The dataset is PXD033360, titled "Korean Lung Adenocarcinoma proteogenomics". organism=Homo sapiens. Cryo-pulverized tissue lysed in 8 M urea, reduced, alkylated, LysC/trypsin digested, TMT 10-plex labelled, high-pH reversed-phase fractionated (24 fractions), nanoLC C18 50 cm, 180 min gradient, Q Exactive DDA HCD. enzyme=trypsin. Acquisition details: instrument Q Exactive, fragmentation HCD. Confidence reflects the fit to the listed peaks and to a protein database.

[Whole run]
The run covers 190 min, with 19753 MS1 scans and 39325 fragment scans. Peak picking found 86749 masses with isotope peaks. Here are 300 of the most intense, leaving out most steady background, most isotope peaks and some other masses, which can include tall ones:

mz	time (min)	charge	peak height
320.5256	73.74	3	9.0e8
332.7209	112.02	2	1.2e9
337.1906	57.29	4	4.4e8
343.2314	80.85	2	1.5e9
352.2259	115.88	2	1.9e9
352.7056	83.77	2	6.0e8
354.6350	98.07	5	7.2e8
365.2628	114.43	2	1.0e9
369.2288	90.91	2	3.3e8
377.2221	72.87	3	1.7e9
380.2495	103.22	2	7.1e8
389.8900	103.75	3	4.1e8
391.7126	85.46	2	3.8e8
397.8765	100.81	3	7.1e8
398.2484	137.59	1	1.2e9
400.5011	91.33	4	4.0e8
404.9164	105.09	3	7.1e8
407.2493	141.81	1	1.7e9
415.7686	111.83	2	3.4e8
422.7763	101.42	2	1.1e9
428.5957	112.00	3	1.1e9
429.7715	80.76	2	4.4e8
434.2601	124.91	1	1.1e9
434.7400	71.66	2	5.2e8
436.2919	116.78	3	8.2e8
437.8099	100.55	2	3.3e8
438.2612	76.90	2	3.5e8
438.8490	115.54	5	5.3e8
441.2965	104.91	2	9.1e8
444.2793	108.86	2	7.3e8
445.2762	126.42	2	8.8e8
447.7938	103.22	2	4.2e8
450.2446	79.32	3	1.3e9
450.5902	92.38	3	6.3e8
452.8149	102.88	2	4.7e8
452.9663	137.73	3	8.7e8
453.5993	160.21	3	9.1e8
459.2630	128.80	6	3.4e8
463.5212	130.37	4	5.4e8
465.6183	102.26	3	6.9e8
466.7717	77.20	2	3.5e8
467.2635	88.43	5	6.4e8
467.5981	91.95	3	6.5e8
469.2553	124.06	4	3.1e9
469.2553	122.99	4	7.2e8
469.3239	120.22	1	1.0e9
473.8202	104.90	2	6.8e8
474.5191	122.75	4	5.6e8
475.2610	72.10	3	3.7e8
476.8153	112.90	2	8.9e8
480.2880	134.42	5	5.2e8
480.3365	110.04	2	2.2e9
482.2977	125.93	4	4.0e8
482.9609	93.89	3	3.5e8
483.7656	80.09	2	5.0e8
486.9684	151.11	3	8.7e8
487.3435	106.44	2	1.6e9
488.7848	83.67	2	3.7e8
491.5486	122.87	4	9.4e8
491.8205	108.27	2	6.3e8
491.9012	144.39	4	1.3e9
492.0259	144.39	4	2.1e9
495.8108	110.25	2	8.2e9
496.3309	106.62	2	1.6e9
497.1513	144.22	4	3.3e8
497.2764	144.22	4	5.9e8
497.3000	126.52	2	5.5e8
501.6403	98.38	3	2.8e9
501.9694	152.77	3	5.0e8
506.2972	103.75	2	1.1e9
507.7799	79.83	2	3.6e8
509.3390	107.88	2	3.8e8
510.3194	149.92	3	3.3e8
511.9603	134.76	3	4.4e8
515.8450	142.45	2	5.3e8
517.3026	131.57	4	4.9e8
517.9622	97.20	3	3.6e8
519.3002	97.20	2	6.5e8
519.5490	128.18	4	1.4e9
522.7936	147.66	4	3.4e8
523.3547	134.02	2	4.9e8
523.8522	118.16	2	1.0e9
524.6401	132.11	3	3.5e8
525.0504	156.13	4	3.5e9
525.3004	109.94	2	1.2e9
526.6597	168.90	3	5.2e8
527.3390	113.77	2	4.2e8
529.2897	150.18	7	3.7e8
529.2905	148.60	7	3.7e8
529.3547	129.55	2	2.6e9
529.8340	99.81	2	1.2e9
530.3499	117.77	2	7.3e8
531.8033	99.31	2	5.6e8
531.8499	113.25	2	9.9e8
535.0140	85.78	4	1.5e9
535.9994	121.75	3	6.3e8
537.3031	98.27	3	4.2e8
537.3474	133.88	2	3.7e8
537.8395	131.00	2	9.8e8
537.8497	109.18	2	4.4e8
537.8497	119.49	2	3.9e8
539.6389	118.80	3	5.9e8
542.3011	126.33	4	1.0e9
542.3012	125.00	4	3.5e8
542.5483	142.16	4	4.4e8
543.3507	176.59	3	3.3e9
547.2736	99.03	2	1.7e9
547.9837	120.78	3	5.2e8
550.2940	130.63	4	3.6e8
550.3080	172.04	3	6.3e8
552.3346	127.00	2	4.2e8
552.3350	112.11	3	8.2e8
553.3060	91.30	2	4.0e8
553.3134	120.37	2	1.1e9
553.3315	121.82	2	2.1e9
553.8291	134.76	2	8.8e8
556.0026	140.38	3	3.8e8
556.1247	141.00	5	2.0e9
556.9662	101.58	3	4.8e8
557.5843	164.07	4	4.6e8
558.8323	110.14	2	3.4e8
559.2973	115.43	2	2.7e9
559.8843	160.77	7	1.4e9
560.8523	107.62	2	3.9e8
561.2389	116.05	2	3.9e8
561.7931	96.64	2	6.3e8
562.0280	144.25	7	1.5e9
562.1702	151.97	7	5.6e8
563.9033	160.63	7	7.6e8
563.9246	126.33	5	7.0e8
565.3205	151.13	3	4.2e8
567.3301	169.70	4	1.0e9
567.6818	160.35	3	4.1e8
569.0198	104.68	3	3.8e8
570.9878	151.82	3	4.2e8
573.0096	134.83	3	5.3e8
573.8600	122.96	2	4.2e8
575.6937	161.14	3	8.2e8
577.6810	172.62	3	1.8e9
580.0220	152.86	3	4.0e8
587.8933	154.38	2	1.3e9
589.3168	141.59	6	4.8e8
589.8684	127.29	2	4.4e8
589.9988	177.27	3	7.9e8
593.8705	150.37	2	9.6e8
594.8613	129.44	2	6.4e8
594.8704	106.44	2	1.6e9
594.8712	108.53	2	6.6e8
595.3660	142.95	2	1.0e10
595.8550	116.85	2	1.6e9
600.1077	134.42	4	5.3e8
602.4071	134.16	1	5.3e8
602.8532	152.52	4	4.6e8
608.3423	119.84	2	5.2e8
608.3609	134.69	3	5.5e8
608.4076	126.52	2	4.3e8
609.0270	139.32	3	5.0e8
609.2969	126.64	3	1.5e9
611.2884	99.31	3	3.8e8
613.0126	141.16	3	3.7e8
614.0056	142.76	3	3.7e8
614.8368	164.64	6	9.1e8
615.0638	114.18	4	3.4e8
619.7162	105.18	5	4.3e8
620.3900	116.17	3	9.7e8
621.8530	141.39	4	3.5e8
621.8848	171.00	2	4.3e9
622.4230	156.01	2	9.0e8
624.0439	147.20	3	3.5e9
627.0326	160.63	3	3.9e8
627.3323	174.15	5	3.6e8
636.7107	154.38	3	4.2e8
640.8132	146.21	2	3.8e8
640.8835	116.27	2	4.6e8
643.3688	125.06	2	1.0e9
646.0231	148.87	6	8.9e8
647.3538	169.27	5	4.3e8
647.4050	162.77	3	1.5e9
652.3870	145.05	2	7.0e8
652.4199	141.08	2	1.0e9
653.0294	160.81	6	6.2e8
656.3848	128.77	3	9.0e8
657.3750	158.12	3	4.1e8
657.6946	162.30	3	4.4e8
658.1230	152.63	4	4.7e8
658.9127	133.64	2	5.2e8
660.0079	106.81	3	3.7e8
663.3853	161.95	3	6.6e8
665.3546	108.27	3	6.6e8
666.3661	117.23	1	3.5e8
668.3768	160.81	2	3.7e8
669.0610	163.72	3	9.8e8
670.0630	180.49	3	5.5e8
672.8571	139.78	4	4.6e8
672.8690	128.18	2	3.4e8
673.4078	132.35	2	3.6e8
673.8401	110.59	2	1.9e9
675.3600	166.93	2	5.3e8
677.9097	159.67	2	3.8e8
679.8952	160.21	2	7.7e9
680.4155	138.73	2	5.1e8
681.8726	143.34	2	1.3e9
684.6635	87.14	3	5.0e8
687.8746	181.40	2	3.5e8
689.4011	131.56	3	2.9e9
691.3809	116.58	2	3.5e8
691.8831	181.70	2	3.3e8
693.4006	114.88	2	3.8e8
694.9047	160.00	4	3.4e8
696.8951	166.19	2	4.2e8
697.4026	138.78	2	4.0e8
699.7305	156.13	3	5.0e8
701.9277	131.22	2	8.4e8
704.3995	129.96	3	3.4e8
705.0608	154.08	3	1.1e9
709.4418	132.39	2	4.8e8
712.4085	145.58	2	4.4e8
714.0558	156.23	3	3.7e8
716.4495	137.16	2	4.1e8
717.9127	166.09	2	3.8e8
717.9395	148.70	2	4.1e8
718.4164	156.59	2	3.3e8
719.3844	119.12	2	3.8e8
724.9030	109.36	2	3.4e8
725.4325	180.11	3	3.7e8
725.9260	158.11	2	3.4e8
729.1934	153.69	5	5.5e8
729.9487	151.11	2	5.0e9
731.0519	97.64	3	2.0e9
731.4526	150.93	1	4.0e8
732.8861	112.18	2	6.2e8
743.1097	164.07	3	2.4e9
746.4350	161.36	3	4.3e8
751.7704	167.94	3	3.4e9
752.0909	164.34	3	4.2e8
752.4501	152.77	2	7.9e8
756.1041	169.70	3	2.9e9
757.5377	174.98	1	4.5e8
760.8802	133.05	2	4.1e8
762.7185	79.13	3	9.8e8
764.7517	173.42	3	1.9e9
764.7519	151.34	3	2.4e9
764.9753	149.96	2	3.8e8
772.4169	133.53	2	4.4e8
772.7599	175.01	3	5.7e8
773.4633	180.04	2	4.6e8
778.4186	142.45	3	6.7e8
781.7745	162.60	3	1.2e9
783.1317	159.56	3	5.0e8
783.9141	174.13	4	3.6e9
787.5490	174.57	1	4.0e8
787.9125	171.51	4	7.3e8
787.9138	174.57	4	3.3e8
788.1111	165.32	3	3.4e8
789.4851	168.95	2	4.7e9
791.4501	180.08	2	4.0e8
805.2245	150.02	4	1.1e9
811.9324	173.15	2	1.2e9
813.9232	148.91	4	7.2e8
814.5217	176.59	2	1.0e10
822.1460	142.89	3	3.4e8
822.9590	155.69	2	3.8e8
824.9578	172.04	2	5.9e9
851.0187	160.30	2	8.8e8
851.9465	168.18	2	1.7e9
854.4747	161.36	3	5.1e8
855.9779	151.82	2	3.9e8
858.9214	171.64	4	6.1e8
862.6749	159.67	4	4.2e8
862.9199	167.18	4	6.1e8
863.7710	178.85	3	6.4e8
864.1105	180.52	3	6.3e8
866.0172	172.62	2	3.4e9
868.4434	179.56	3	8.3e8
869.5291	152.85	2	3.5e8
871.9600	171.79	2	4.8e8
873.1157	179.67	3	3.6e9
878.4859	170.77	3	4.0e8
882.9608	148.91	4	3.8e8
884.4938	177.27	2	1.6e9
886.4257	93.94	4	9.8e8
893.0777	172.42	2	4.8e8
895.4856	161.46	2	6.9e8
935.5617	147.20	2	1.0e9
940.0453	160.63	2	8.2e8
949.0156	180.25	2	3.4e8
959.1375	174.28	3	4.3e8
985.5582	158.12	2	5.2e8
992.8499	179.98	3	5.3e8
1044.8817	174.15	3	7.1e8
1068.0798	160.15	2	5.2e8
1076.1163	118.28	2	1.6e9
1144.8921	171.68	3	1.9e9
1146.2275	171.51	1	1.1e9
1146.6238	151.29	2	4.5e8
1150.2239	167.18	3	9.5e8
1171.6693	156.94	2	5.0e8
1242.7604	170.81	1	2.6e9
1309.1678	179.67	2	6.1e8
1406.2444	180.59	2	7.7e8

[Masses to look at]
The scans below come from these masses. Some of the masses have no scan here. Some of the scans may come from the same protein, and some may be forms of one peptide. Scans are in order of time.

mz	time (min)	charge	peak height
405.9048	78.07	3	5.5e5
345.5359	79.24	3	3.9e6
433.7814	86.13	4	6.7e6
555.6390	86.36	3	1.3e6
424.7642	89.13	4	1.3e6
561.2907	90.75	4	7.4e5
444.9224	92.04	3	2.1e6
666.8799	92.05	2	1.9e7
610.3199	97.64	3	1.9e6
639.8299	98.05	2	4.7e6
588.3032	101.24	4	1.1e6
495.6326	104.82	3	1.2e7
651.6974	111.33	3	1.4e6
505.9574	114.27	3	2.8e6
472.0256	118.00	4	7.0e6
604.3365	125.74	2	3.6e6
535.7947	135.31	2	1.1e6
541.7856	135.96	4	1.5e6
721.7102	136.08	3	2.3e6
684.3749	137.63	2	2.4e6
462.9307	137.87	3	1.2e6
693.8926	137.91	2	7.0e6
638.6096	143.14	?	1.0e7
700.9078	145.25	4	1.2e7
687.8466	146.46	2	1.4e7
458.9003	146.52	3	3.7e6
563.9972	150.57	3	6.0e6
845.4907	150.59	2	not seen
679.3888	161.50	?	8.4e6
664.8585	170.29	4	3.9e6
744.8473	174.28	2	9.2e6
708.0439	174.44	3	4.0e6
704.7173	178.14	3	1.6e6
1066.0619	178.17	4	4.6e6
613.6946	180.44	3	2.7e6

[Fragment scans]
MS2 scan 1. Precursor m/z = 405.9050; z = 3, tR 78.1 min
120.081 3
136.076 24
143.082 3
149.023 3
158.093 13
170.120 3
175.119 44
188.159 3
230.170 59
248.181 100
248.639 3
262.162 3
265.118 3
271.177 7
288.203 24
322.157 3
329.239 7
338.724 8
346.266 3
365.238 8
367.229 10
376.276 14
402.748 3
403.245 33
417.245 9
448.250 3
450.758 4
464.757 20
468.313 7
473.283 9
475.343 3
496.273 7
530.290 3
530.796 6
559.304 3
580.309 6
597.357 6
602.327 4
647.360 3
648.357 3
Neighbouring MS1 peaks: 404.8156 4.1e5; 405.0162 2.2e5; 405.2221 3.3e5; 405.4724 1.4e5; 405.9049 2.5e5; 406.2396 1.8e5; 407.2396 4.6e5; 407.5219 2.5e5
Interpretation: [TMT6plex]-VREEANIR
Match confidence: secure
Source protein: G-protein coupled receptor-associated sorting protein 2 (GPRASP2, Q96D09)
Peak identities: 158.093 (y1-NH3); 175.119 (y1); 230.170 (whole tag); 271.177 (y2-NH3); 288.203 (y2); 329.239 (b1); 464.757 (b6 2+); 468.313 (b2-NH3); 473.283 (y4); 597.357 (b3-NH3); 602.327 (y5)

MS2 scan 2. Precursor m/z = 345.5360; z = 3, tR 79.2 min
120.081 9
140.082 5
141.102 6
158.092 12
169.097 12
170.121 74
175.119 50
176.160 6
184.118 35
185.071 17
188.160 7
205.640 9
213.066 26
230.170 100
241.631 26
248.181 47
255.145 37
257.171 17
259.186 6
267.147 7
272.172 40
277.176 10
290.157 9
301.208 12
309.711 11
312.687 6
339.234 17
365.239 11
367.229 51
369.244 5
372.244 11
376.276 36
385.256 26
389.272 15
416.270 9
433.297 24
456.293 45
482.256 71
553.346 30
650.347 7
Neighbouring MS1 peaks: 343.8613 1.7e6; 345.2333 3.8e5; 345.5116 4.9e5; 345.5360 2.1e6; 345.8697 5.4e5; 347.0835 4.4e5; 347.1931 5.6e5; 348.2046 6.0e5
Interpretation: [TMT6plex]-HDPALPR
Match confidence: secure
Source protein: Nucleoporin NUP188 (NUP188, Q5SRE5)
Peak identities: 141.102 (int. PA-CO); 158.092 (y1-NH3); 169.097 (int. PA); 175.119 (y1); 184.118 (b1 2+); 230.170 (whole tag); 241.631 (b2 2+); 255.145 (y2-NH3); 272.172 (y2); 277.176 (y5 2+); 290.157 (b3 2+); 339.234 (a1); 367.229 (b1); 385.256 (y3); 456.293 (y4); 482.256 (b2); 553.346 (y5); 650.347 (b4)

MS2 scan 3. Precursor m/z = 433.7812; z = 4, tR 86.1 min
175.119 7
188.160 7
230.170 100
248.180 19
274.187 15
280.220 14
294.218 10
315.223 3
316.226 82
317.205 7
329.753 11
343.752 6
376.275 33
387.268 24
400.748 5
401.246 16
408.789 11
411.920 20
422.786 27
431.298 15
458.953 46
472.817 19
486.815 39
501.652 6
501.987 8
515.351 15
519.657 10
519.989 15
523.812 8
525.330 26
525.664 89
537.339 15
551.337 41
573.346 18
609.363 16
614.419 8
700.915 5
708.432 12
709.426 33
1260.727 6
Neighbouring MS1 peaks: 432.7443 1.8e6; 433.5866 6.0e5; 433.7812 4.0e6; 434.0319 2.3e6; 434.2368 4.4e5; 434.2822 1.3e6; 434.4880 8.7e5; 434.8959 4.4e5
Interpretation: [TMT6plex]-K[TMT6plex]VSAQEVRK[TMT6plex]
Match confidence: secure
Source protein: Ezrin (EZR, P15311)
Peak identities: 230.170 (whole tag); 294.218 (b1 2+); 316.226 (y3 2+); 343.752 (b2 2+); 376.275 (y1); 387.268 (b3 2+); 422.786 (b4 2+); 486.815 (b5 2+); 515.351 (y2-NH3); 523.812 (y7 2+); 551.337 (b6 2+); 573.346 (y8 2+); 614.419 (y3-NH3)

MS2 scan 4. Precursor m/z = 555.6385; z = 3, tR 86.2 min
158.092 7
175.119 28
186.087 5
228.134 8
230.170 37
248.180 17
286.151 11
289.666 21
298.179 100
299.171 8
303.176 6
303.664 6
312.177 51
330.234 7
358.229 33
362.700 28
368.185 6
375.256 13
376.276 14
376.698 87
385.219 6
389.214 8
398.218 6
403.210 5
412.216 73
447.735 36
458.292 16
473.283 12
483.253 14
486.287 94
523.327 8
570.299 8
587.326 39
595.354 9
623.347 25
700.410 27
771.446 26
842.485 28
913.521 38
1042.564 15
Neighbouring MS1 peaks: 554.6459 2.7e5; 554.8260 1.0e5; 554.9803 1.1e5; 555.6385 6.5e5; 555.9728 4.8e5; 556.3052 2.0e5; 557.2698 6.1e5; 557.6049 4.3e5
Interpretation: [TMT6plex]-QQHEAAALNAVQR
Match confidence: secure
Source protein: Ankyrin repeat domain-containing protein 11 (ANKRD11, Q6UB99) (or a close relative)
Peak identities: 158.092 (y1-NH3); 175.119 (y1); 186.087 (int. NA); 228.134 (int. LN); 230.170 (whole tag); 286.151 (y2-NH3); 299.171 (int. ALN); 303.176 (y2); 303.664 (b3-NH3 2+); 312.177 (b3 2+); 330.234 (a1); 358.229 (b1); 368.185 (b4-NH3 2+); 376.698 (b4 2+); 385.219 (y3-NH3); 403.210 (b5-H2O 2+); 412.216 (b5 2+); 447.735 (b6 2+); 458.292 (a2); 473.283 (y4); 483.253 (b7 2+); 486.287 (b2); 570.299 (y5-NH3); 587.326 (y5); 595.354 (a3); 623.347 (b3); 700.410 (y6); 771.446 (y7); 842.485 (y8); 913.521 (y9); 1042.564 (y10)

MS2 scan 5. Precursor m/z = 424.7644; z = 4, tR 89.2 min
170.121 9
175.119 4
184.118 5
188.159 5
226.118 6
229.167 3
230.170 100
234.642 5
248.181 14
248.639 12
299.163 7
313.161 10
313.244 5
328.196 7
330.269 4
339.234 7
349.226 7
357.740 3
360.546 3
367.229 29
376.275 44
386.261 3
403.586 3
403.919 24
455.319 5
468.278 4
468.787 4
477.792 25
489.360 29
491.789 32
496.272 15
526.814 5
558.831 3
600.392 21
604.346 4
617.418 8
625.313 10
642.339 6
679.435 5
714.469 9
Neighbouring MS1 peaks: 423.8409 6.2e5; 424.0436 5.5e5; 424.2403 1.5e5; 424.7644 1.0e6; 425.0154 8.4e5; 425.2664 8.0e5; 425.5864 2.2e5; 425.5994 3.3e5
Interpretation: [TMT6plex]-HEEK[TMT6plex]PQLK[TMT6plex]
Match confidence: secure
Source protein: Rab GTPase-activating protein 1-like (RABGAP1L, Q5R372)
Peak identities: 184.118 (b1 2+); 226.118 (int. PQ); 230.170 (whole tag); 248.639 (b2 2+); 313.161 (b3 2+); 328.196 (b4 3+); 339.234 (a1); 349.226 (y4-NH3 2+); 357.740 (y4 2+); 360.546 (b5 3+); 367.229 (b1); 376.275 (y1); 455.319 (int. K[TMT6plex]P); 468.278 (a2); 489.360 (y2); 491.789 (b4 2+); 496.272 (b2); 600.392 (y3-NH3); 604.346 (b6 2+); 617.418 (y3); 625.313 (b3); 714.469 (y4)

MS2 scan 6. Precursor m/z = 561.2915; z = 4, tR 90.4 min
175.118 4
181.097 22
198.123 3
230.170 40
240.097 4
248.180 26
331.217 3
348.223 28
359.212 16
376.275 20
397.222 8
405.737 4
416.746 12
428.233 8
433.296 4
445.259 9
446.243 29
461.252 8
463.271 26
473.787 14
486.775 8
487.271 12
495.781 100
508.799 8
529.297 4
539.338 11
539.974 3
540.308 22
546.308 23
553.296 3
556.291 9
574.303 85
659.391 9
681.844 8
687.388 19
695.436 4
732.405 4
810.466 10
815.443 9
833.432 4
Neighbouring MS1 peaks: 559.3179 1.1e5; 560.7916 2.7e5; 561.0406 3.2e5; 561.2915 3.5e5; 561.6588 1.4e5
Interpretation: [TMT6plex]-ESQLQQEDPM[Oxidation]DRYK[TMT6plex] selected as M+1
Match confidence: favoured
Alternatives: [TMT6plex]-ESQLQQEDP[Oxidation]MDRYK[TMT6plex] selected as M+1 (outside chance)
The doubt is over which residue is modified.
Source protein: Rab GTPase-activating protein 1-like (RABGAP1L, Q5R372)
Peak identities (top candidate): 230.170 (whole tag); 331.217 (a1); 348.223 (y3 2+); 359.212 (b1); 376.275 (y1); 397.222 (y4-NH3 2+); 405.737 (y4 2+); 428.233 (b2-H2O); 446.243 (b2); 539.338 (y2); 546.308 (a3); 556.291 (b3-H2O); 574.303 (b3); 659.391 (a4); 687.388 (b4); 695.436 (y3); 810.466 (y4); 815.443 (b5)

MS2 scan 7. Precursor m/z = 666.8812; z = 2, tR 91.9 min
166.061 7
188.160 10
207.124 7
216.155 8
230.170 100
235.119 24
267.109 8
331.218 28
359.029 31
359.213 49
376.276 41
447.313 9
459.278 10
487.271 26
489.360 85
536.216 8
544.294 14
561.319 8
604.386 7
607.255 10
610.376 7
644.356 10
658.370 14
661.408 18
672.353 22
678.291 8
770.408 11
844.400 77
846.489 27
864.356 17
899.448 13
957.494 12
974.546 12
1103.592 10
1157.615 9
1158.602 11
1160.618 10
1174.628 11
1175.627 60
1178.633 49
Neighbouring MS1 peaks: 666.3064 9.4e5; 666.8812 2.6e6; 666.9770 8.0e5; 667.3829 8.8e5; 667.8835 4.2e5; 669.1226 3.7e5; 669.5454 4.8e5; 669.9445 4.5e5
Interpretation: [TMT6plex]-EQGQGDLK[TMT6plex]
Match confidence: secure
Source protein: Signal recognition particle subunit SRP72 (SRP72, O76094)
Peak identities: 230.170 (whole tag); 331.218 (a1); 359.213 (b1); 376.276 (y1); 459.278 (a2); 487.271 (b2); 489.360 (y2); 544.294 (b3); 604.386 (y3); 644.356 (a4); 658.370 (precursor-NH3 2+); 661.408 (y4); 672.353 (b4); 844.400 (b6); 846.489 (y6); 974.546 (y7)

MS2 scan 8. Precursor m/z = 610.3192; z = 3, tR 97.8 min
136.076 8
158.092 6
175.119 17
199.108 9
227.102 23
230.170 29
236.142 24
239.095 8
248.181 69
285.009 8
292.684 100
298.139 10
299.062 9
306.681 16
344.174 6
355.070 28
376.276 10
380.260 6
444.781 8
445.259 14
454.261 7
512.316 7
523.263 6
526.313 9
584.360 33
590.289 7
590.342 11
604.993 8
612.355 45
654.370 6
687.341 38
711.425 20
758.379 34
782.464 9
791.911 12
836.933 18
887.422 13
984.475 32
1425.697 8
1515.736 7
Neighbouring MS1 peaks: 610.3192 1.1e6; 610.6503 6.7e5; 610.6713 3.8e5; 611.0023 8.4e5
Interpretation: [TMT6plex]-GPAMERPLPM[Oxidation]EQAR selected as M+1
Match confidence: outside chance
Alternatives: [TMT6plex]-RSESTYSVNSTGRR (outside chance)
Source protein: Epidermal growth factor receptor kinase substrate 8-like protein 3 (EPS8L3, Q8TE67), if the peptide is right
Peak identities (top candidate): 158.092 (y1-NH3); 175.119 (y1); 230.170 (whole tag); 687.341 (y11 2+); 791.911 (b12 2+)

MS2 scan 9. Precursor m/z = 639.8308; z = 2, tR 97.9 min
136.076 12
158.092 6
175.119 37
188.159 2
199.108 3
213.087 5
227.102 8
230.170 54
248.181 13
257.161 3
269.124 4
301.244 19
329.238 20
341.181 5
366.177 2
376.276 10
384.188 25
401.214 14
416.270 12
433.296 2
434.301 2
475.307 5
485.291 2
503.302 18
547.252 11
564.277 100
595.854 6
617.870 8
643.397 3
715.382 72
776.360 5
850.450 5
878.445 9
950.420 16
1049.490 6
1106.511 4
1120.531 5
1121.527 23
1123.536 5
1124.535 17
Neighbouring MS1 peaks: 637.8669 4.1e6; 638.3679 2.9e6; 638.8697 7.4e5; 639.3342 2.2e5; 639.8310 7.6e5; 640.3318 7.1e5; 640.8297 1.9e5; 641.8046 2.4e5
Interpretation: [TMT6plex]-VSSPDYPER
Match confidence: secure
Source protein: 6-phosphofructo-2-kinase/fructose-2,6-bisphosphatase 2 (PFKFB2, O60825)
Peak identities: 136.076 (immonium Y); 158.092 (y1-NH3); 175.119 (y1); 199.108 (int. PE-CO); 213.087 (int. PD); 227.102 (int. PE); 230.170 (whole tag); 301.244 (a1); 329.238 (b1); 384.188 (y3-NH3); 401.214 (y3); 416.270 (b2); 475.307 (a3); 485.291 (b3-H2O); 503.302 (b3); 547.252 (y4-NH3); 564.277 (y4); 715.382 (b5); 776.360 (y6); 850.450 (a6); 878.445 (b6); 950.420 (y8)

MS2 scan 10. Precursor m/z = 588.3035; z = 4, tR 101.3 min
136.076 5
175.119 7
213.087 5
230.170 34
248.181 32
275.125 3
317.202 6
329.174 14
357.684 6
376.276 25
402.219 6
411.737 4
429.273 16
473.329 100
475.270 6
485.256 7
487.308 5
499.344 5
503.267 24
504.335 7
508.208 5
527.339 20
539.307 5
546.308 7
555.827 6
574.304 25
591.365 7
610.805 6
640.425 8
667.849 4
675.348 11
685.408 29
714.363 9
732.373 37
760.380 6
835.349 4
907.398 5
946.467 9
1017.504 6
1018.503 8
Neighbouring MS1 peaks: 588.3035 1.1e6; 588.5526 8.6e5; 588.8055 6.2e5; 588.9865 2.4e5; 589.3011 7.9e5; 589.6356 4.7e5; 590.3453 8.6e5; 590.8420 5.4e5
Interpretation: [TMT6plex]-DGTATGVDAIC[Carbamidomethyl]THHPDPK[TMT6plex]
Match confidence: secure
Source protein: Mucin-16 (MUC16, Q8WXI7)
Peak identities: 213.087 (int. PD); 230.170 (whole tag); 275.125 (int. HH); 317.202 (a1); 376.276 (y1); 402.219 (b2); 411.737 (y5 2+); 473.329 (y2); 475.270 (a3); 485.256 (b3-H2O); 503.267 (b3); 546.308 (a4); 574.304 (b4); 610.805 (y8 2+); 675.348 (b5); 685.408 (y4); 714.363 (b6-H2O); 732.373 (b6); 760.380 (y11 2+); 946.467 (b8); 1017.504 (b9); 1018.503 (b9 isotope)

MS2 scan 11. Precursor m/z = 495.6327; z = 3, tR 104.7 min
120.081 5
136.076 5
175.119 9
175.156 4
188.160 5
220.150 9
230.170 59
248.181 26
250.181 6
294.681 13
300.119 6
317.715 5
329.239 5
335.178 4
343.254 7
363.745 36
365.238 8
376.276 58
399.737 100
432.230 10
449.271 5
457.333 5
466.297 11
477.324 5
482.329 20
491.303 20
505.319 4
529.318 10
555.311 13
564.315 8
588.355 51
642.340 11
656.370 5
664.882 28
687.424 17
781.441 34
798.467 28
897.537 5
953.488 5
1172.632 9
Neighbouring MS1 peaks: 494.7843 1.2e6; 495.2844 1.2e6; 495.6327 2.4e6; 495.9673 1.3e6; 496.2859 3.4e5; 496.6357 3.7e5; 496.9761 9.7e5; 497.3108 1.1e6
Interpretation: [TMT6plex]-LRPSDVPDK[TMT6plex]
Match confidence: secure
Source protein: Ectonucleotide pyrophosphatase/phosphodiesterase family member 1 (ENPP1, P22413)
Peak identities: 230.170 (whole tag); 250.181 (b2 2+); 294.681 (y3 2+); 300.119 (int. PSD); 343.254 (b1); 376.276 (y1); 399.737 (b5 2+); 449.271 (b6 2+); 482.329 (b2-NH3); 491.303 (y2); 555.311 (b8 2+); 588.355 (y3); 687.424 (y4); 781.441 (b5-NH3); 798.467 (b5); 897.537 (b6)

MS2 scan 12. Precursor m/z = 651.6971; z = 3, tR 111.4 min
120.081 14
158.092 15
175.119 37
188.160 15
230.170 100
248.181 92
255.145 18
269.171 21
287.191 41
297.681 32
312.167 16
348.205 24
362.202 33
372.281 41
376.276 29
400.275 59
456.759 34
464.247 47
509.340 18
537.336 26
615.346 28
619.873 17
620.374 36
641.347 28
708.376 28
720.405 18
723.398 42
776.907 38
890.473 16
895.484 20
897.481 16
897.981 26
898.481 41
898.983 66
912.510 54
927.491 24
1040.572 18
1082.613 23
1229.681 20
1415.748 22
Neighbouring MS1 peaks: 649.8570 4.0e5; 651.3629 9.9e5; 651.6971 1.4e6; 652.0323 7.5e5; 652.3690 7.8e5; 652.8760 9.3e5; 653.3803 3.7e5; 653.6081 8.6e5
Interpretation: no peptide assigned

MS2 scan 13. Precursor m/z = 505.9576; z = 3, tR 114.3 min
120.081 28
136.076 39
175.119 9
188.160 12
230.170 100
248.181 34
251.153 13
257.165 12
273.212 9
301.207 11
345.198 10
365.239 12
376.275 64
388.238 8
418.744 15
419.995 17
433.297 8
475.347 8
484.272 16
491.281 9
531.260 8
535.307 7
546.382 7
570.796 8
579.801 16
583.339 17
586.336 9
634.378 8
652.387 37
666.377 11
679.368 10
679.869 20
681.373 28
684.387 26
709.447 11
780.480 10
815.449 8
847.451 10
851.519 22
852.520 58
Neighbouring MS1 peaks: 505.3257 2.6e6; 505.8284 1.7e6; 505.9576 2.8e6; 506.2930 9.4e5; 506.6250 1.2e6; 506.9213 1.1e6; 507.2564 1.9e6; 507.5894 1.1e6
Interpretation: [TMT6plex]-DRVTYFEK[TMT6plex]
Match confidence: secure
Source protein: Dedicator of cytokinesis protein 8 (DOCK8, Q8NF50)
Peak identities: 120.081 (immonium F); 136.076 (immonium Y); 230.170 (whole tag); 251.153 (b2 2+); 345.198 (b1); 376.275 (y1); 484.272 (b2-NH3); 570.796 (b7 2+); 583.339 (b3-NH3); 586.336 (y7 2+); 634.378 (y3-H2O); 652.387 (y3); 684.387 (b4-NH3); 815.449 (y4); 847.451 (b5-NH3)

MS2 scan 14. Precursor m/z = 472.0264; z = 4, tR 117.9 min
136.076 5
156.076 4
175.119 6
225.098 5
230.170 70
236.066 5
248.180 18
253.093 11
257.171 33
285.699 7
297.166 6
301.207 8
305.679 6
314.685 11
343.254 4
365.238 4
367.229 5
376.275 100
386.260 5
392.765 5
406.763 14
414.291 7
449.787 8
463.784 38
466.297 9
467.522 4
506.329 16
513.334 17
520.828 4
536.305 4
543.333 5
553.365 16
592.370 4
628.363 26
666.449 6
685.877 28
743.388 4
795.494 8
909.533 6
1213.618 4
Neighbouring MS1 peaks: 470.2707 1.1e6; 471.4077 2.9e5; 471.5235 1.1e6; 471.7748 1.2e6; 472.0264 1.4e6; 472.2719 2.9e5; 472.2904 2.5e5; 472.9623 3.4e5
Interpretation: [TMT6plex]-ALRLENITDDHK[TMT6plex] selected as M+2
Match confidence: secure
Source protein: Interferon-induced protein with tetratricopeptide repeats 5 (IFIT5, Q13325)
Peak identities: 225.098 (int. DH-CO); 230.170 (whole tag); 253.093 (int. DH); 257.171 (y2 2+); 285.699 (b3 2+); 301.207 (b1); 305.679 (y3-H2O 2+); 314.685 (y3 2+); 376.275 (y1); 406.763 (b5 2+); 414.291 (b2); 463.784 (b6 2+); 513.334 (y2); 553.365 (b3-NH3); 628.363 (y3); 666.449 (b4-NH3); 685.877 (b10 2+); 743.388 (y4); 795.494 (b5-NH3); 909.533 (b6-NH3)

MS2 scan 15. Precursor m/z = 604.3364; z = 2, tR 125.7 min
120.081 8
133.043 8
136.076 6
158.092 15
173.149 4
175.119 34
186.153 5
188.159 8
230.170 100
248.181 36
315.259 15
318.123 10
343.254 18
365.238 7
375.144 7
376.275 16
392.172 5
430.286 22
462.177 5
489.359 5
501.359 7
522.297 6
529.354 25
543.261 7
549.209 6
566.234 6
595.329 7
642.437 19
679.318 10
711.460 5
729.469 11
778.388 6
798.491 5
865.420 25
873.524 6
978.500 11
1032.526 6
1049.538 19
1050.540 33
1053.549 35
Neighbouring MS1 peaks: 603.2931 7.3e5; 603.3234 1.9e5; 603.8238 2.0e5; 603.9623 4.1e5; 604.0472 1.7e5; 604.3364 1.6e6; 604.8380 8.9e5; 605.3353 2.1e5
Interpretation: [TMT6plex]-LSVLSSGC[Carbamidomethyl]R
Match confidence: secure
Source protein: Biotin--protein ligase (HLCS, P50747)
Peak identities: 133.043 (immonium C(cam)); 158.092 (y1-NH3); 175.119 (y1); 230.170 (whole tag); 315.259 (a1); 318.123 (y2-NH3); 343.254 (b1); 375.144 (y3-NH3); 392.172 (y3); 430.286 (b2); 462.177 (y4-NH3); 501.359 (a3); 529.354 (b3); 549.209 (y5-NH3); 566.234 (y5); 595.329 (precursor-H2O 2+); 642.437 (b4); 679.318 (y6); 711.460 (b5-H2O); 729.469 (b5); 778.388 (y7); 798.491 (b6-H2O); 865.420 (y8); 873.524 (b7)

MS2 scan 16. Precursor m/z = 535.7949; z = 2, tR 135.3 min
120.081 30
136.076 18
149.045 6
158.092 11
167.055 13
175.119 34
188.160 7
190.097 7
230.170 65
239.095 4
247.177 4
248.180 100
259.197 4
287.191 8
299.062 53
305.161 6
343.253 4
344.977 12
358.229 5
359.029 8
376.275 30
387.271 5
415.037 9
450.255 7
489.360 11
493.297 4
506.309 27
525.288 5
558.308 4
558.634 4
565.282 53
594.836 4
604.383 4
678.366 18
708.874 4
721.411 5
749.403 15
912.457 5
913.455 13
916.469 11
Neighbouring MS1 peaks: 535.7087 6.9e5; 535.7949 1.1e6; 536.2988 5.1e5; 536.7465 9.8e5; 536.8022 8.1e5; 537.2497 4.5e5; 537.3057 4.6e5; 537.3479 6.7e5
Interpretation: [TMT6plex]-GYDLAFR
Match confidence: secure
Source protein: Headcase protein homolog (HECA, Q9UBI9)
Peak identities: 120.081 (immonium F); 136.076 (immonium Y); 158.092 (y1-NH3); 175.119 (y1); 230.170 (whole tag); 259.197 (a1); 287.191 (b1); 305.161 (y2-NH3); 450.255 (b2); 506.309 (y4); 565.282 (b3); 678.366 (b4); 721.411 (a5); 749.403 (b5)

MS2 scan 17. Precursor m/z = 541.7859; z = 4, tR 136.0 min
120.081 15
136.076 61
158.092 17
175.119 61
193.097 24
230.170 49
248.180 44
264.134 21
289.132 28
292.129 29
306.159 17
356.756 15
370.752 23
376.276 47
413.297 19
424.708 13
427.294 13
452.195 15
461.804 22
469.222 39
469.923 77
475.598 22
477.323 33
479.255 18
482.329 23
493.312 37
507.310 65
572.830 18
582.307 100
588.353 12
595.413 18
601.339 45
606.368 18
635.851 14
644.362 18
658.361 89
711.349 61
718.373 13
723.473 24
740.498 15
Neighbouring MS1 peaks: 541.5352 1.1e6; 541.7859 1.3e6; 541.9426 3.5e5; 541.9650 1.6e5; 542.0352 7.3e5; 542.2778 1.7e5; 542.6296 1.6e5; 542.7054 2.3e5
Interpretation: [TMT6plex]-RILQLC[Carbamidomethyl]MGNHELYMR selected as M+1
Match confidence: secure
Source protein: Ezrin (EZR, P15311)
Peak identities: 136.076 (immonium Y); 158.092 (y1-NH3); 175.119 (y1); 230.170 (whole tag); 289.132 (y2-NH3); 306.159 (y2); 370.752 (b4 2+); 424.708 (y6 2+); 427.294 (b5 2+); 452.195 (y3-NH3); 469.222 (y3); 482.329 (b2-NH3); 507.310 (b6 2+); 572.830 (b7 2+); 582.307 (y4); 595.413 (b3-NH3); 601.339 (b8 2+); 658.361 (b9 2+); 711.349 (y5); 718.373 (b10-NH3 2+); 723.473 (b4-NH3); 740.498 (b4)

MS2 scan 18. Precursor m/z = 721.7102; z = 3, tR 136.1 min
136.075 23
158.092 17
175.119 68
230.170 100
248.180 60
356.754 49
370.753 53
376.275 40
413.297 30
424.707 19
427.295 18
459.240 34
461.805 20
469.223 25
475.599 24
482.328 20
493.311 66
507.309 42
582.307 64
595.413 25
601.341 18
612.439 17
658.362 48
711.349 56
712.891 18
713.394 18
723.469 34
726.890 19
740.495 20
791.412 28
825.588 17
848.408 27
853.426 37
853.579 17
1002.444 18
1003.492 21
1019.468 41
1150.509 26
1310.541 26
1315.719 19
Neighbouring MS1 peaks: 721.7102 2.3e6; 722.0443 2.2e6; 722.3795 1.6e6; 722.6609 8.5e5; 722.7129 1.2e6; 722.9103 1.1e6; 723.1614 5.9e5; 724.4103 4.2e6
Interpretation: [TMT6plex]-RILQLC[Carbamidomethyl]MGNHELYMR
Match confidence: secure
Source protein: Ezrin (EZR, P15311)
Peak identities: 136.075 (immonium Y); 158.092 (y1-NH3); 175.119 (y1); 230.170 (whole tag); 370.753 (b4 2+); 424.707 (y6 2+); 427.295 (b5 2+); 469.223 (y3); 482.328 (b2-NH3); 507.309 (b6 2+); 582.307 (y4); 595.413 (b3-NH3); 601.341 (b8 2+); 612.439 (b3); 658.362 (b9 2+); 711.349 (y5); 723.469 (b4-NH3); 726.890 (b10 2+); 740.495 (b4); 791.412 (b11 2+); 825.588 (a5); 848.408 (y6); 853.579 (b5); 1002.444 (y8-NH3); 1019.468 (y8); 1150.509 (y9); 1310.541 (y10); 1315.719 (b9)

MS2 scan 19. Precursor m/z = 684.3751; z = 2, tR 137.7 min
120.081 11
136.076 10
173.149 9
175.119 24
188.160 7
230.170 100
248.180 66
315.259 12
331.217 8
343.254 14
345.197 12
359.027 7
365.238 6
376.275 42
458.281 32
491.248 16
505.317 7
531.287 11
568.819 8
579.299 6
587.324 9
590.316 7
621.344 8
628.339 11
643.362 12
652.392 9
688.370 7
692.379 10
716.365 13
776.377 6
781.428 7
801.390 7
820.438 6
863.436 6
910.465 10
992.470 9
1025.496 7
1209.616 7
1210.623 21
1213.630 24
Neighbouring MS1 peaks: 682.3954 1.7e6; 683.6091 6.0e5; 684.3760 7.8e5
Interpretation: [TMT6plex]-LDEEFEK[TMT6plex]
Match confidence: secure
Source protein: HMG box transcription factor BBX (BBX, Q8WY36)
Peak identities: 120.081 (immonium F); 230.170 (whole tag); 315.259 (a1); 343.254 (b1); 376.275 (y1); 458.281 (b2); 505.317 (y2); 587.324 (b3); 652.392 (y3); 688.370 (a4); 716.365 (b4); 781.428 (y4); 863.436 (b5); 910.465 (y5); 992.470 (b6); 1025.496 (y6)

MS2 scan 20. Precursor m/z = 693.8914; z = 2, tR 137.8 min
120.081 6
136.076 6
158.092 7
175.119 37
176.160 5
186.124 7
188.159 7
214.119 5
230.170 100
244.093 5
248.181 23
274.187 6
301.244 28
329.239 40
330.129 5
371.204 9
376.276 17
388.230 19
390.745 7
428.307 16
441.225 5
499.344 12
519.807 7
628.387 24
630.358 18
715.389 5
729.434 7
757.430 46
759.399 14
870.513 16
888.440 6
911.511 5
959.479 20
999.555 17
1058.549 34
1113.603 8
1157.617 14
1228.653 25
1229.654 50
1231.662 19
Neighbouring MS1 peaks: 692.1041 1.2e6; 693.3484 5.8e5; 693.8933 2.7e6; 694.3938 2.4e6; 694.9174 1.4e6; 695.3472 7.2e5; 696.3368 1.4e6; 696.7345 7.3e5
Interpretation: [TMT6plex]-VVAEELENVR
Match confidence: secure
Source protein: F-box only protein 22 (FBXO22, Q8NEZ5)
Peak identities: 158.092 (y1-NH3); 175.119 (y1); 186.124 (int. NV-CO); 214.119 (int. NV); 230.170 (whole tag); 244.093 (int. EN); 274.187 (y2); 301.244 (a1); 329.239 (b1); 330.129 (int. AEE); 371.204 (y3-NH3); 388.230 (y3); 428.307 (b2); 499.344 (b3); 628.387 (b4); 630.358 (y5); 729.434 (a5); 757.430 (b5); 759.399 (y6); 870.513 (b6); 888.440 (y7); 959.479 (y8); 999.555 (b7); 1058.549 (y9); 1113.603 (b8)

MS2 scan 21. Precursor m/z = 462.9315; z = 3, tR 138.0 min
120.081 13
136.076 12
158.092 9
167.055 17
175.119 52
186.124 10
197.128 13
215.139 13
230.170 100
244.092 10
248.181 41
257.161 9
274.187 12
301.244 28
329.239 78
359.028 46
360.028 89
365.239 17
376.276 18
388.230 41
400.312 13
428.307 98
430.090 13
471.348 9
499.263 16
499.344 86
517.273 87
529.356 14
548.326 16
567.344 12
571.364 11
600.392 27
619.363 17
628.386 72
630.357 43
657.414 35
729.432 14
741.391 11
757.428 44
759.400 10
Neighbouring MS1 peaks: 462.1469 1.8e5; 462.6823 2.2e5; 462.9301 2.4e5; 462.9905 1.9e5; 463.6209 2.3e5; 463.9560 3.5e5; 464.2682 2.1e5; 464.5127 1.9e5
The same neutral mass as scan 20, in a different charge state and at about the same time. The peaks in common include scan 20's b3, b4, b5, y1, y2, y3, y5 and y6.
Interpretation: [TMT6plex]-VVAEELENVR
Match confidence: secure
Source protein: F-box only protein 22 (FBXO22, Q8NEZ5)
Peak identities: 158.092 (y1-NH3); 175.119 (y1); 230.170 (whole tag); 244.092 (int. EN); 257.161 (y2-NH3); 274.187 (y2); 301.244 (a1); 329.239 (b1); 388.230 (y3); 400.312 (a2); 428.307 (b2); 471.348 (a3); 499.263 (y4-H2O); 499.344 (b3); 517.273 (y4); 600.392 (a4); 628.386 (b4); 630.357 (y5); 729.432 (a5); 741.391 (y6-H2O); 757.428 (b5); 759.400 (y6)

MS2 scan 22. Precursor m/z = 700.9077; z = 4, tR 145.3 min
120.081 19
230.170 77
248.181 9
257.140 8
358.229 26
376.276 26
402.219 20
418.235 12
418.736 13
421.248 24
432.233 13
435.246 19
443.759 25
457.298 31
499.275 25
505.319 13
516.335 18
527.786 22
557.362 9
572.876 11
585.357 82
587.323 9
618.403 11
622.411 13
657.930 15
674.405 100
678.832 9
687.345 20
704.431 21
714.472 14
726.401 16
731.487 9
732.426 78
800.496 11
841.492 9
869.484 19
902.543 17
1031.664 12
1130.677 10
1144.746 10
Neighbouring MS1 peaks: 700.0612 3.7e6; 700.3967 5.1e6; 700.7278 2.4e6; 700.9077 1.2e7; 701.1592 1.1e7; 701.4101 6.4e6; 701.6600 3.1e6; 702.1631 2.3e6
Interpretation: [TMT6plex]-QVQFHQGFGDLAVLK[TMT6plex]PSNK[TMT6plex]
Match confidence: secure
Source protein: Unconventional myosin-Ie (MYO1E, Q12965)
Peak identities: 120.081 (immonium F); 230.170 (whole tag); 358.229 (b1); 376.276 (y1); 435.246 (b5 2+); 457.298 (b2); 499.275 (b6 2+); 516.335 (y5 2+); 527.786 (b7 2+); 557.362 (a3); 572.876 (y6 2+); 585.357 (b3); 622.411 (y7 2+); 657.930 (y8 2+); 674.405 (y4); 678.832 (b10-NH3 2+); 687.345 (b10 2+); 704.431 (a4); 714.472 (y9 2+); 732.426 (b4); 800.496 (y11 2+); 841.492 (a5); 869.484 (b5); 902.543 (y13 2+); 1031.664 (y5); 1144.746 (y6)

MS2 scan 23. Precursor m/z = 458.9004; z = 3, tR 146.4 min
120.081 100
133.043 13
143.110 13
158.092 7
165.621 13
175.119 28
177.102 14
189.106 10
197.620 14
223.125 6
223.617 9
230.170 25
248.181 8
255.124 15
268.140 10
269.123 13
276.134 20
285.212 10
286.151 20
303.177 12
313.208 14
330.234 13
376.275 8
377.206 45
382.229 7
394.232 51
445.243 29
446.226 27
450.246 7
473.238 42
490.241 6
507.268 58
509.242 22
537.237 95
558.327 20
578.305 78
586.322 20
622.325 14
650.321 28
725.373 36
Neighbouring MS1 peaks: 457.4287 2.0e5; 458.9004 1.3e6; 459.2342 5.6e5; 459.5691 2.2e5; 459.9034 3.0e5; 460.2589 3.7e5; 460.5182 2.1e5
Interpretation: [TMT6plex]-M[Oxidation]C[Carbamidomethyl]LFAGFQR
Match confidence: secure
Source protein: Heterogeneous nuclear ribonucleoprotein U (HNRNPU, Q00839)
Peak identities: 120.081 (immonium F); 133.043 (immonium C(cam)); 158.092 (y1-NH3); 175.119 (y1); 230.170 (whole tag); 276.134 (int. FQ); 286.151 (y2-NH3); 303.177 (y2); 377.206 (b1); 450.246 (y3); 473.238 (b2-CH4SO); 490.241 (y4-NH3); 507.268 (y4); 509.242 (a2); 537.237 (b2); 578.305 (y5); 586.322 (b3-CH4SO); 622.325 (a3); 650.321 (b3); 725.373 (y6)

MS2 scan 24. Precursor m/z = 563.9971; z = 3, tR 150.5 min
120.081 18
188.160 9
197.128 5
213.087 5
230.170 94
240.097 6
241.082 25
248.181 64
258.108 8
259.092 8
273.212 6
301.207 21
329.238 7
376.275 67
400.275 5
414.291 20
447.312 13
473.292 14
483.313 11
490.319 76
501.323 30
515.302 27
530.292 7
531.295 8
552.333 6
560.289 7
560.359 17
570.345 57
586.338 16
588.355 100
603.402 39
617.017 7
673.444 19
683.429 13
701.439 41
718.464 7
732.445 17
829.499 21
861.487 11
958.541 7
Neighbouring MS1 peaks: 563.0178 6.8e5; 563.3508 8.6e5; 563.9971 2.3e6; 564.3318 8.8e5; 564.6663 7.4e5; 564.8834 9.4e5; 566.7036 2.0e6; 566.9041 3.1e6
Interpretation: [TMT6plex]-ALSSLQEELNK[TMT6plex]
Match confidence: secure
Source protein: Cell cycle progression protein 1 (CCPG1, Q9ULG6)
Peak identities: 230.170 (whole tag); 240.097 (int. QE-H2O); 241.082 (int. EE-H2O); 258.108 (int. QE); 259.092 (int. EE); 273.212 (a1); 301.207 (b1); 376.275 (y1); 414.291 (b2); 473.292 (y2-NH3); 483.313 (b3-H2O); 490.319 (y2); 501.323 (b3); 560.359 (a4); 570.345 (b4-H2O); 588.355 (b4); 603.402 (y3); 673.444 (a5); 683.429 (b5-H2O); 701.439 (b5); 732.445 (y4); 829.499 (b6); 861.487 (y5); 958.541 (b7)

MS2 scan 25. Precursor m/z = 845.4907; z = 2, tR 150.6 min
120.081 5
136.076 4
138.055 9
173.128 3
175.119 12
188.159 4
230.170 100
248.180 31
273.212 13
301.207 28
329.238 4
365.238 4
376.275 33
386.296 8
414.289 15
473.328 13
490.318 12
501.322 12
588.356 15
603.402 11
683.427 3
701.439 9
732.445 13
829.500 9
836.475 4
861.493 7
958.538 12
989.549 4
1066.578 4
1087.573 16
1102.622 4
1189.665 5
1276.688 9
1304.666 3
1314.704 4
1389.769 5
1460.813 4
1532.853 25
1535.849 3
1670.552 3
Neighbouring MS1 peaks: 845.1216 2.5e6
Same neutral mass as scan 24, in a different charge state and at about the same time. Recurring here: scan 24's b5, b6, b7, y1, y2, y3, y4 and y5.
Interpretation: [TMT6plex]-ALSSLQEELNK[TMT6plex]
Match confidence: secure
Source protein: Cell cycle progression protein 1 (CCPG1, Q9ULG6)
Peak identities: 230.170 (whole tag); 273.212 (a1); 301.207 (b1); 376.275 (y1); 386.296 (a2); 414.289 (b2); 473.328 (a3); 490.318 (y2); 501.322 (b3); 588.356 (b4); 603.402 (y3); 683.427 (b5-H2O); 701.439 (b5); 732.445 (y4); 829.500 (b6); 836.475 (precursor-H2O 2+); 861.493 (y5); 958.538 (b7); 989.549 (y6); 1087.573 (b8); 1102.622 (y7); 1189.665 (y8); 1276.688 (y9); 1314.704 (b10); 1389.769 (y10)

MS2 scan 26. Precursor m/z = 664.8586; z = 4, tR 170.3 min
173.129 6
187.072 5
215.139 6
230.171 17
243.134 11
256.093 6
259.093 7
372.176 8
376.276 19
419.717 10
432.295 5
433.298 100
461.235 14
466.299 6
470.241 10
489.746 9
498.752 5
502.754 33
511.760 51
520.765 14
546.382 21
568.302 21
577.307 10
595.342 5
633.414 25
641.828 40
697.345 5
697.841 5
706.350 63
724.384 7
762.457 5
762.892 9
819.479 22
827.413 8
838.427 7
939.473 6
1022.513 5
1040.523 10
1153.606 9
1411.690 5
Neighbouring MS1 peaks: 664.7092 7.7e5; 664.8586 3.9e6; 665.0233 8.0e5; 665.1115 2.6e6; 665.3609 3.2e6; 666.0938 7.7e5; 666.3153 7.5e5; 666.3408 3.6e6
Interpretation: [TMT6plex]-VHEENTTIEELEALGESLGK[TMT6plex]
Match confidence: secure
Source protein: Pre-mRNA-splicing factor 18 (PRPF18, Q99633)
Peak identities: 187.072 (int. GE); 215.139 (int. TI); 230.171 (whole tag); 243.134 (int. IE); 259.093 (int. EE); 372.176 (int. IEE); 376.276 (y1); 419.717 (b5 2+); 433.298 (y2); 461.235 (b6-H2O 2+); 466.299 (b2); 470.241 (b6 2+); 511.760 (b7-H2O 2+); 520.765 (b7 2+); 546.382 (y3); 568.302 (b8-H2O 2+); 577.307 (b8 2+); 595.342 (b3); 633.414 (y4); 641.828 (b9 2+); 697.345 (b10-H2O 2+); 697.841 (b10-NH3 2+); 706.350 (b10 2+); 724.384 (b4); 762.457 (y5); 762.892 (b11 2+); 819.479 (y6); 827.413 (b12 2+); 838.427 (b5); 939.473 (b6); 1022.513 (b7-H2O); 1040.523 (b7); 1153.606 (b8); 1411.690 (b10)

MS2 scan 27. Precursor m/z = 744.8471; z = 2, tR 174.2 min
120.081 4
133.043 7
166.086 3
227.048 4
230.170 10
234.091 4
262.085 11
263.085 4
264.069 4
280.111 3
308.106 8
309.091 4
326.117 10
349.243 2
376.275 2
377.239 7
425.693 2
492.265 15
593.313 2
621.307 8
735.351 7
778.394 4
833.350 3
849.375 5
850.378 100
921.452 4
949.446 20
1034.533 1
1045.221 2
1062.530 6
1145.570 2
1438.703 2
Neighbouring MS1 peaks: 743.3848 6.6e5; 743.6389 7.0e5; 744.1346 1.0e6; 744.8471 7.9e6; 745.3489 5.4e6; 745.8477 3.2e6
Interpretation: [TMT6plex]-FDENDVITC[Carbamidomethyl]F
Match confidence: secure
Source protein: Heterogeneous nuclear ribonucleoprotein U (HNRNPU, Q00839)
Peak identities: 120.081 (immonium F); 133.043 (immonium C(cam)); 166.086 (y1); 230.170 (whole tag); 234.091 (int. TC[Carbamidomethyl]-CO); 262.085 (int. TC[Carbamidomethyl]); 308.106 (y2-H2O); 326.117 (y2); 349.243 (a1); 377.239 (b1); 492.265 (b2); 593.313 (a3); 621.307 (b3); 735.351 (b4); 833.350 (b5-NH3); 850.378 (b5); 921.452 (a6); 949.446 (b6); 1034.533 (a7); 1062.530 (b7); 1145.570 (b8-H2O)

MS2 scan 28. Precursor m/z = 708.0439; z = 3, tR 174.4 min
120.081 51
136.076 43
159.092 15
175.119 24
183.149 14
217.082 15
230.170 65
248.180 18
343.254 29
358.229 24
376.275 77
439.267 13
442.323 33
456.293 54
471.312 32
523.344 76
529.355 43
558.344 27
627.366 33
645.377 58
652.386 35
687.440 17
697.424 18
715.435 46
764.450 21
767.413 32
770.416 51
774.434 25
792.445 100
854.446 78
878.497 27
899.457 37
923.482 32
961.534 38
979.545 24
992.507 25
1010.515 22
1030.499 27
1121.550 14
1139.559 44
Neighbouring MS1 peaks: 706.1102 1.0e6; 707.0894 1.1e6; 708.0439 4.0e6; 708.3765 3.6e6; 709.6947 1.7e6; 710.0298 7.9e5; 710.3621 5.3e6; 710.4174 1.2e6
Interpretation: [TMT6plex]-LVSWYTLMEGQEPIAR
Match confidence: secure
Source protein: Ubiquitin carboxyl-terminal hydrolase 15 (USP15, Q9Y4E8)
Peak identities: 136.076 (immonium Y); 159.092 (immonium W); 175.119 (y1); 230.170 (whole tag); 343.254 (b1); 439.267 (y4-NH3); 442.323 (b2); 456.293 (y4); 529.355 (b3); 687.440 (a4); 697.424 (b4-H2O); 715.435 (b4); 770.416 (y7); 878.497 (b5); 899.457 (y8); 961.534 (b6-H2O); 979.545 (b6); 1030.499 (y9)

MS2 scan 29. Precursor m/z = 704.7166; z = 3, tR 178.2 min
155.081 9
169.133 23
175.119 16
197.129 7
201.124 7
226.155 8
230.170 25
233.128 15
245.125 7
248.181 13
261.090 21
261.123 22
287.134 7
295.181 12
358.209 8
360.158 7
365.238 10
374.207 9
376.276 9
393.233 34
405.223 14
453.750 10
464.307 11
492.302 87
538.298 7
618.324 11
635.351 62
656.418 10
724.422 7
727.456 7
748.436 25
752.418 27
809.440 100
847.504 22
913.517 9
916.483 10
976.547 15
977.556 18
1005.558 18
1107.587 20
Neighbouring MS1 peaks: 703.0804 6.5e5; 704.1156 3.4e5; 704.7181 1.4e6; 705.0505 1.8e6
Interpretation: [TMT6plex]-YVPYGPVMEVLPYLSR
Match confidence: secure
Source protein: Proline dehydrogenase 1, mitochondrial (PRODH, O43272)
Peak identities: 155.081 (int. GP); 169.133 (int. VP-CO); 175.119 (y1); 197.129 (int. VP); 201.124 (int. LS); 230.170 (whole tag); 233.128 (int. PY-CO); 245.125 (y2-NH3); 261.090 (int. ME); 261.123 (int. PY); 358.209 (y3-NH3); 360.158 (int. VME); 365.238 (a1); 374.207 (int. LPY); 393.233 (b1); 464.307 (a2); 492.302 (b2); 538.298 (y4); 618.324 (y5-NH3); 635.351 (y5); 724.422 (a4); 748.436 (y6); 752.418 (b4); 809.440 (b5); 847.504 (y7); 976.547 (y8); 977.556 (y8 isotope); 1005.558 (b7); 1107.587 (y9)

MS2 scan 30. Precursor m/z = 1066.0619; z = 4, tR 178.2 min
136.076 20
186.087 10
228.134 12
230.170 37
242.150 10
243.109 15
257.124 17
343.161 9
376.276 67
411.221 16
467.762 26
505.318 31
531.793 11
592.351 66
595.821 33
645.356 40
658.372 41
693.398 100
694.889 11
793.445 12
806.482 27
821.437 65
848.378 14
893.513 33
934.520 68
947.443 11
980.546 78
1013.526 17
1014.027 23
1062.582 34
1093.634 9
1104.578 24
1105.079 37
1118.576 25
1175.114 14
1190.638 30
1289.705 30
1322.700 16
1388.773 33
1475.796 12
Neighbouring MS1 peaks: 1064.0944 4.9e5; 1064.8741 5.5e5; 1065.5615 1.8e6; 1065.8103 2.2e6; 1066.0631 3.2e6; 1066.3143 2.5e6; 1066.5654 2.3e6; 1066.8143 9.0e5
Interpretation: [TMT6plex]-VGASNYLQQVVSTFSDM[Oxidation]NIILAGGQVDNLSSLTSEK[TMT6plex] selected as M+1
Match confidence: probable
Source protein: F-box only protein 22 (FBXO22, Q8NEZ5)
Peak identities: 136.076 (immonium Y); 186.087 (int. GQ); 228.134 (int. QV); 230.170 (whole tag); 242.150 (int. LQ); 243.109 (int. GGQ); 257.124 (int. QQ); 343.161 (int. QVD); 376.276 (y1); 505.318 (y2); 592.351 (y3); 595.821 (y9-NH3 2+); 658.372 (b5); 693.398 (y4); 793.445 (a6); 806.482 (y5); 821.437 (b6); 893.513 (y6); 934.520 (b7); 980.546 (y7); 1062.582 (b8); 1093.634 (y8); 1190.638 (b9); 1289.705 (b10); 1322.700 (y10); 1388.773 (b11); 1475.796 (b12)

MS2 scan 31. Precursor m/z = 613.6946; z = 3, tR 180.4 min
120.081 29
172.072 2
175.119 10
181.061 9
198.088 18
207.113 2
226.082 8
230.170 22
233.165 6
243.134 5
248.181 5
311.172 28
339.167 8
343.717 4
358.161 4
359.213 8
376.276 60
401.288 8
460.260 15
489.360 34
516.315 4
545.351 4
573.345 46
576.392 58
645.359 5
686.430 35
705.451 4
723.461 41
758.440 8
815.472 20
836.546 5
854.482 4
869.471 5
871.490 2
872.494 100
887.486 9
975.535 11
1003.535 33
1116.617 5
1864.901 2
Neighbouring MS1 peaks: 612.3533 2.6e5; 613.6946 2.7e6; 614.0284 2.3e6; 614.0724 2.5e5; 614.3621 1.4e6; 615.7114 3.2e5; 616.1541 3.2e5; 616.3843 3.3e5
Interpretation: [TMT6plex]-ETLLEGMLFSLK[TMT6plex]
Match confidence: secure
Source protein: Low density lipoprotein receptor adapter protein 1 (LDLRAP1, Q5SW96)
Peak identities: 120.081 (immonium F); 230.170 (whole tag); 243.134 (int. LE); 359.213 (b1); 376.276 (y1); 460.260 (b2); 489.360 (y2); 545.351 (a3); 573.345 (b3); 576.392 (y3); 686.430 (b4); 705.451 (y4-H2O); 723.461 (y4); 815.472 (b5); 836.546 (y5); 854.482 (b6-H2O); 872.494 (b6); 975.535 (a7); 1003.535 (b7); 1116.617 (b8)

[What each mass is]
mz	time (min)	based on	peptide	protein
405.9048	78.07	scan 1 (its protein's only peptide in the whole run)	[TMT6plex]-VREEANIR	GPRASP2 (rests on one peptide)
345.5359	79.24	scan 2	[TMT6plex]-HDPALPR	NUP188
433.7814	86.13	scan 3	[TMT6plex]-K[TMT6plex]VSAQEVRK[TMT6plex]	EZR
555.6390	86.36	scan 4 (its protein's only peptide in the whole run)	[TMT6plex]-QQHEAAALNAVQR	ANKRD11 (or a close relative) (rests on one peptide)
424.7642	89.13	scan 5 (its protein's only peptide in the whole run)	[TMT6plex]-HEEK[TMT6plex]PQLK[TMT6plex]	RABGAP1L (rests on one peptide)
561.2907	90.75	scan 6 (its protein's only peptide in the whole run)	[TMT6plex]-ESQLQQEDPM[Oxidation]DRYK[TMT6plex] selected as M+1 (site uncertain)	RABGAP1L (rests on one peptide)
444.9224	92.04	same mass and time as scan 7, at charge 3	[TMT6plex]-EQGQGDLK[TMT6plex]	SRP72
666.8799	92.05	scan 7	[TMT6plex]-EQGQGDLK[TMT6plex]	SRP72
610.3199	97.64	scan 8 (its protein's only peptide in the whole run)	[TMT6plex]-GPAMERPLPM[Oxidation]EQAR selected as M+1 (only a guess)	EPS8L3, if the peptide is right (rests on one peptide)
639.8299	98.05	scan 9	[TMT6plex]-VSSPDYPER	PFKFB2
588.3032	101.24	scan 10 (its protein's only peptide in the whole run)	[TMT6plex]-DGTATGVDAIC[Carbamidomethyl]THHPDPK[TMT6plex]	MUC16 (rests on one peptide)
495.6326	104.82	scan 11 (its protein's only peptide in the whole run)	[TMT6plex]-LRPSDVPDK[TMT6plex]	ENPP1 (rests on one peptide)
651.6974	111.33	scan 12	unassigned	-
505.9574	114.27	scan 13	[TMT6plex]-DRVTYFEK[TMT6plex]	DOCK8
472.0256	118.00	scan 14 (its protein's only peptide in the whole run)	[TMT6plex]-ALRLENITDDHK[TMT6plex] selected as M+2	IFIT5 (rests on one peptide)
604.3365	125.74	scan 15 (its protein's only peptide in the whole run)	[TMT6plex]-LSVLSSGC[Carbamidomethyl]R	HLCS (rests on one peptide)
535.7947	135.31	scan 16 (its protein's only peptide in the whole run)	[TMT6plex]-GYDLAFR	HECA (rests on one peptide)
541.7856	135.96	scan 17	[TMT6plex]-RILQLC[Carbamidomethyl]MGNHELYMR selected as M+1	EZR
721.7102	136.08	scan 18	[TMT6plex]-RILQLC[Carbamidomethyl]MGNHELYMR	EZR
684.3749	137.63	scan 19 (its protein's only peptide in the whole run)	[TMT6plex]-LDEEFEK[TMT6plex]	BBX (rests on one peptide)
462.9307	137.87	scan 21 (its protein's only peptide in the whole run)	[TMT6plex]-VVAEELENVR	FBXO22 (rests on one peptide)
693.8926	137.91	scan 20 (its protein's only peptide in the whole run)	[TMT6plex]-VVAEELENVR	FBXO22 (rests on one peptide)
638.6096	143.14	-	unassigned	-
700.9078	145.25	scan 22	[TMT6plex]-QVQFHQGFGDLAVLK[TMT6plex]PSNK[TMT6plex]	MYO1E
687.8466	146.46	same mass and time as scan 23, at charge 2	[TMT6plex]-M[Oxidation]C[Carbamidomethyl]LFAGFQR	HNRNPU
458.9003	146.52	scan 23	[TMT6plex]-M[Oxidation]C[Carbamidomethyl]LFAGFQR	HNRNPU
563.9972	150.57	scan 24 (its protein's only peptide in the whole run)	[TMT6plex]-ALSSLQEELNK[TMT6plex]	CCPG1 (rests on one peptide)
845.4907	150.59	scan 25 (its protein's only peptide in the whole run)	[TMT6plex]-ALSSLQEELNK[TMT6plex]	CCPG1 (rests on one peptide)
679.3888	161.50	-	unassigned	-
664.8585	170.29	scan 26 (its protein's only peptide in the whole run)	[TMT6plex]-VHEENTTIEELEALGESLGK[TMT6plex]	PRPF18 (rests on one peptide)
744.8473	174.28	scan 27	[TMT6plex]-FDENDVITC[Carbamidomethyl]F	HNRNPU
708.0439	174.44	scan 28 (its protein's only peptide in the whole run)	[TMT6plex]-LVSWYTLMEGQEPIAR	USP15 (rests on one peptide)
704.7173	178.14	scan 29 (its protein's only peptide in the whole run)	[TMT6plex]-YVPYGPVMEVLPYLSR	PRODH (rests on one peptide)
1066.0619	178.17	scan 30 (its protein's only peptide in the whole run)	[TMT6plex]-VGASNYLQQVVSTFSDM[Oxidation]NIILAGGQVDNLSSLTSEK[TMT6plex] selected as M+1	FBXO22 (rests on one peptide)
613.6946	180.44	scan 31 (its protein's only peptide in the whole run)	[TMT6plex]-ETLLEGMLFSLK[TMT6plex]	LDLRAP1 (rests on one peptide)

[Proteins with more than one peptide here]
- Scans 3, 17 and 18: 2 peptides of Ezrin (EZR, P15311). These scans cover residues 64-72 and 279-293 of its 586 residues.
- Scans 5 and 6: 2 peptides of Rab GTPase-activating protein 1-like (RABGAP1L, Q5R372). These scans cover residues 39-46 and 798-811 of its 815 residues.
- Scans 20, 21 and 30: 2 peptides of F-box only protein 22 (FBXO22, Q8NEZ5). These scans cover residues 87-96 and 230-265 of its 403 residues.
- Scans 23 and 27: 2 peptides of Heterogeneous nuclear ribonucleoprotein U (HNRNPU, Q00839). These scans cover residues 400-409 and 593-601 of its 825 residues.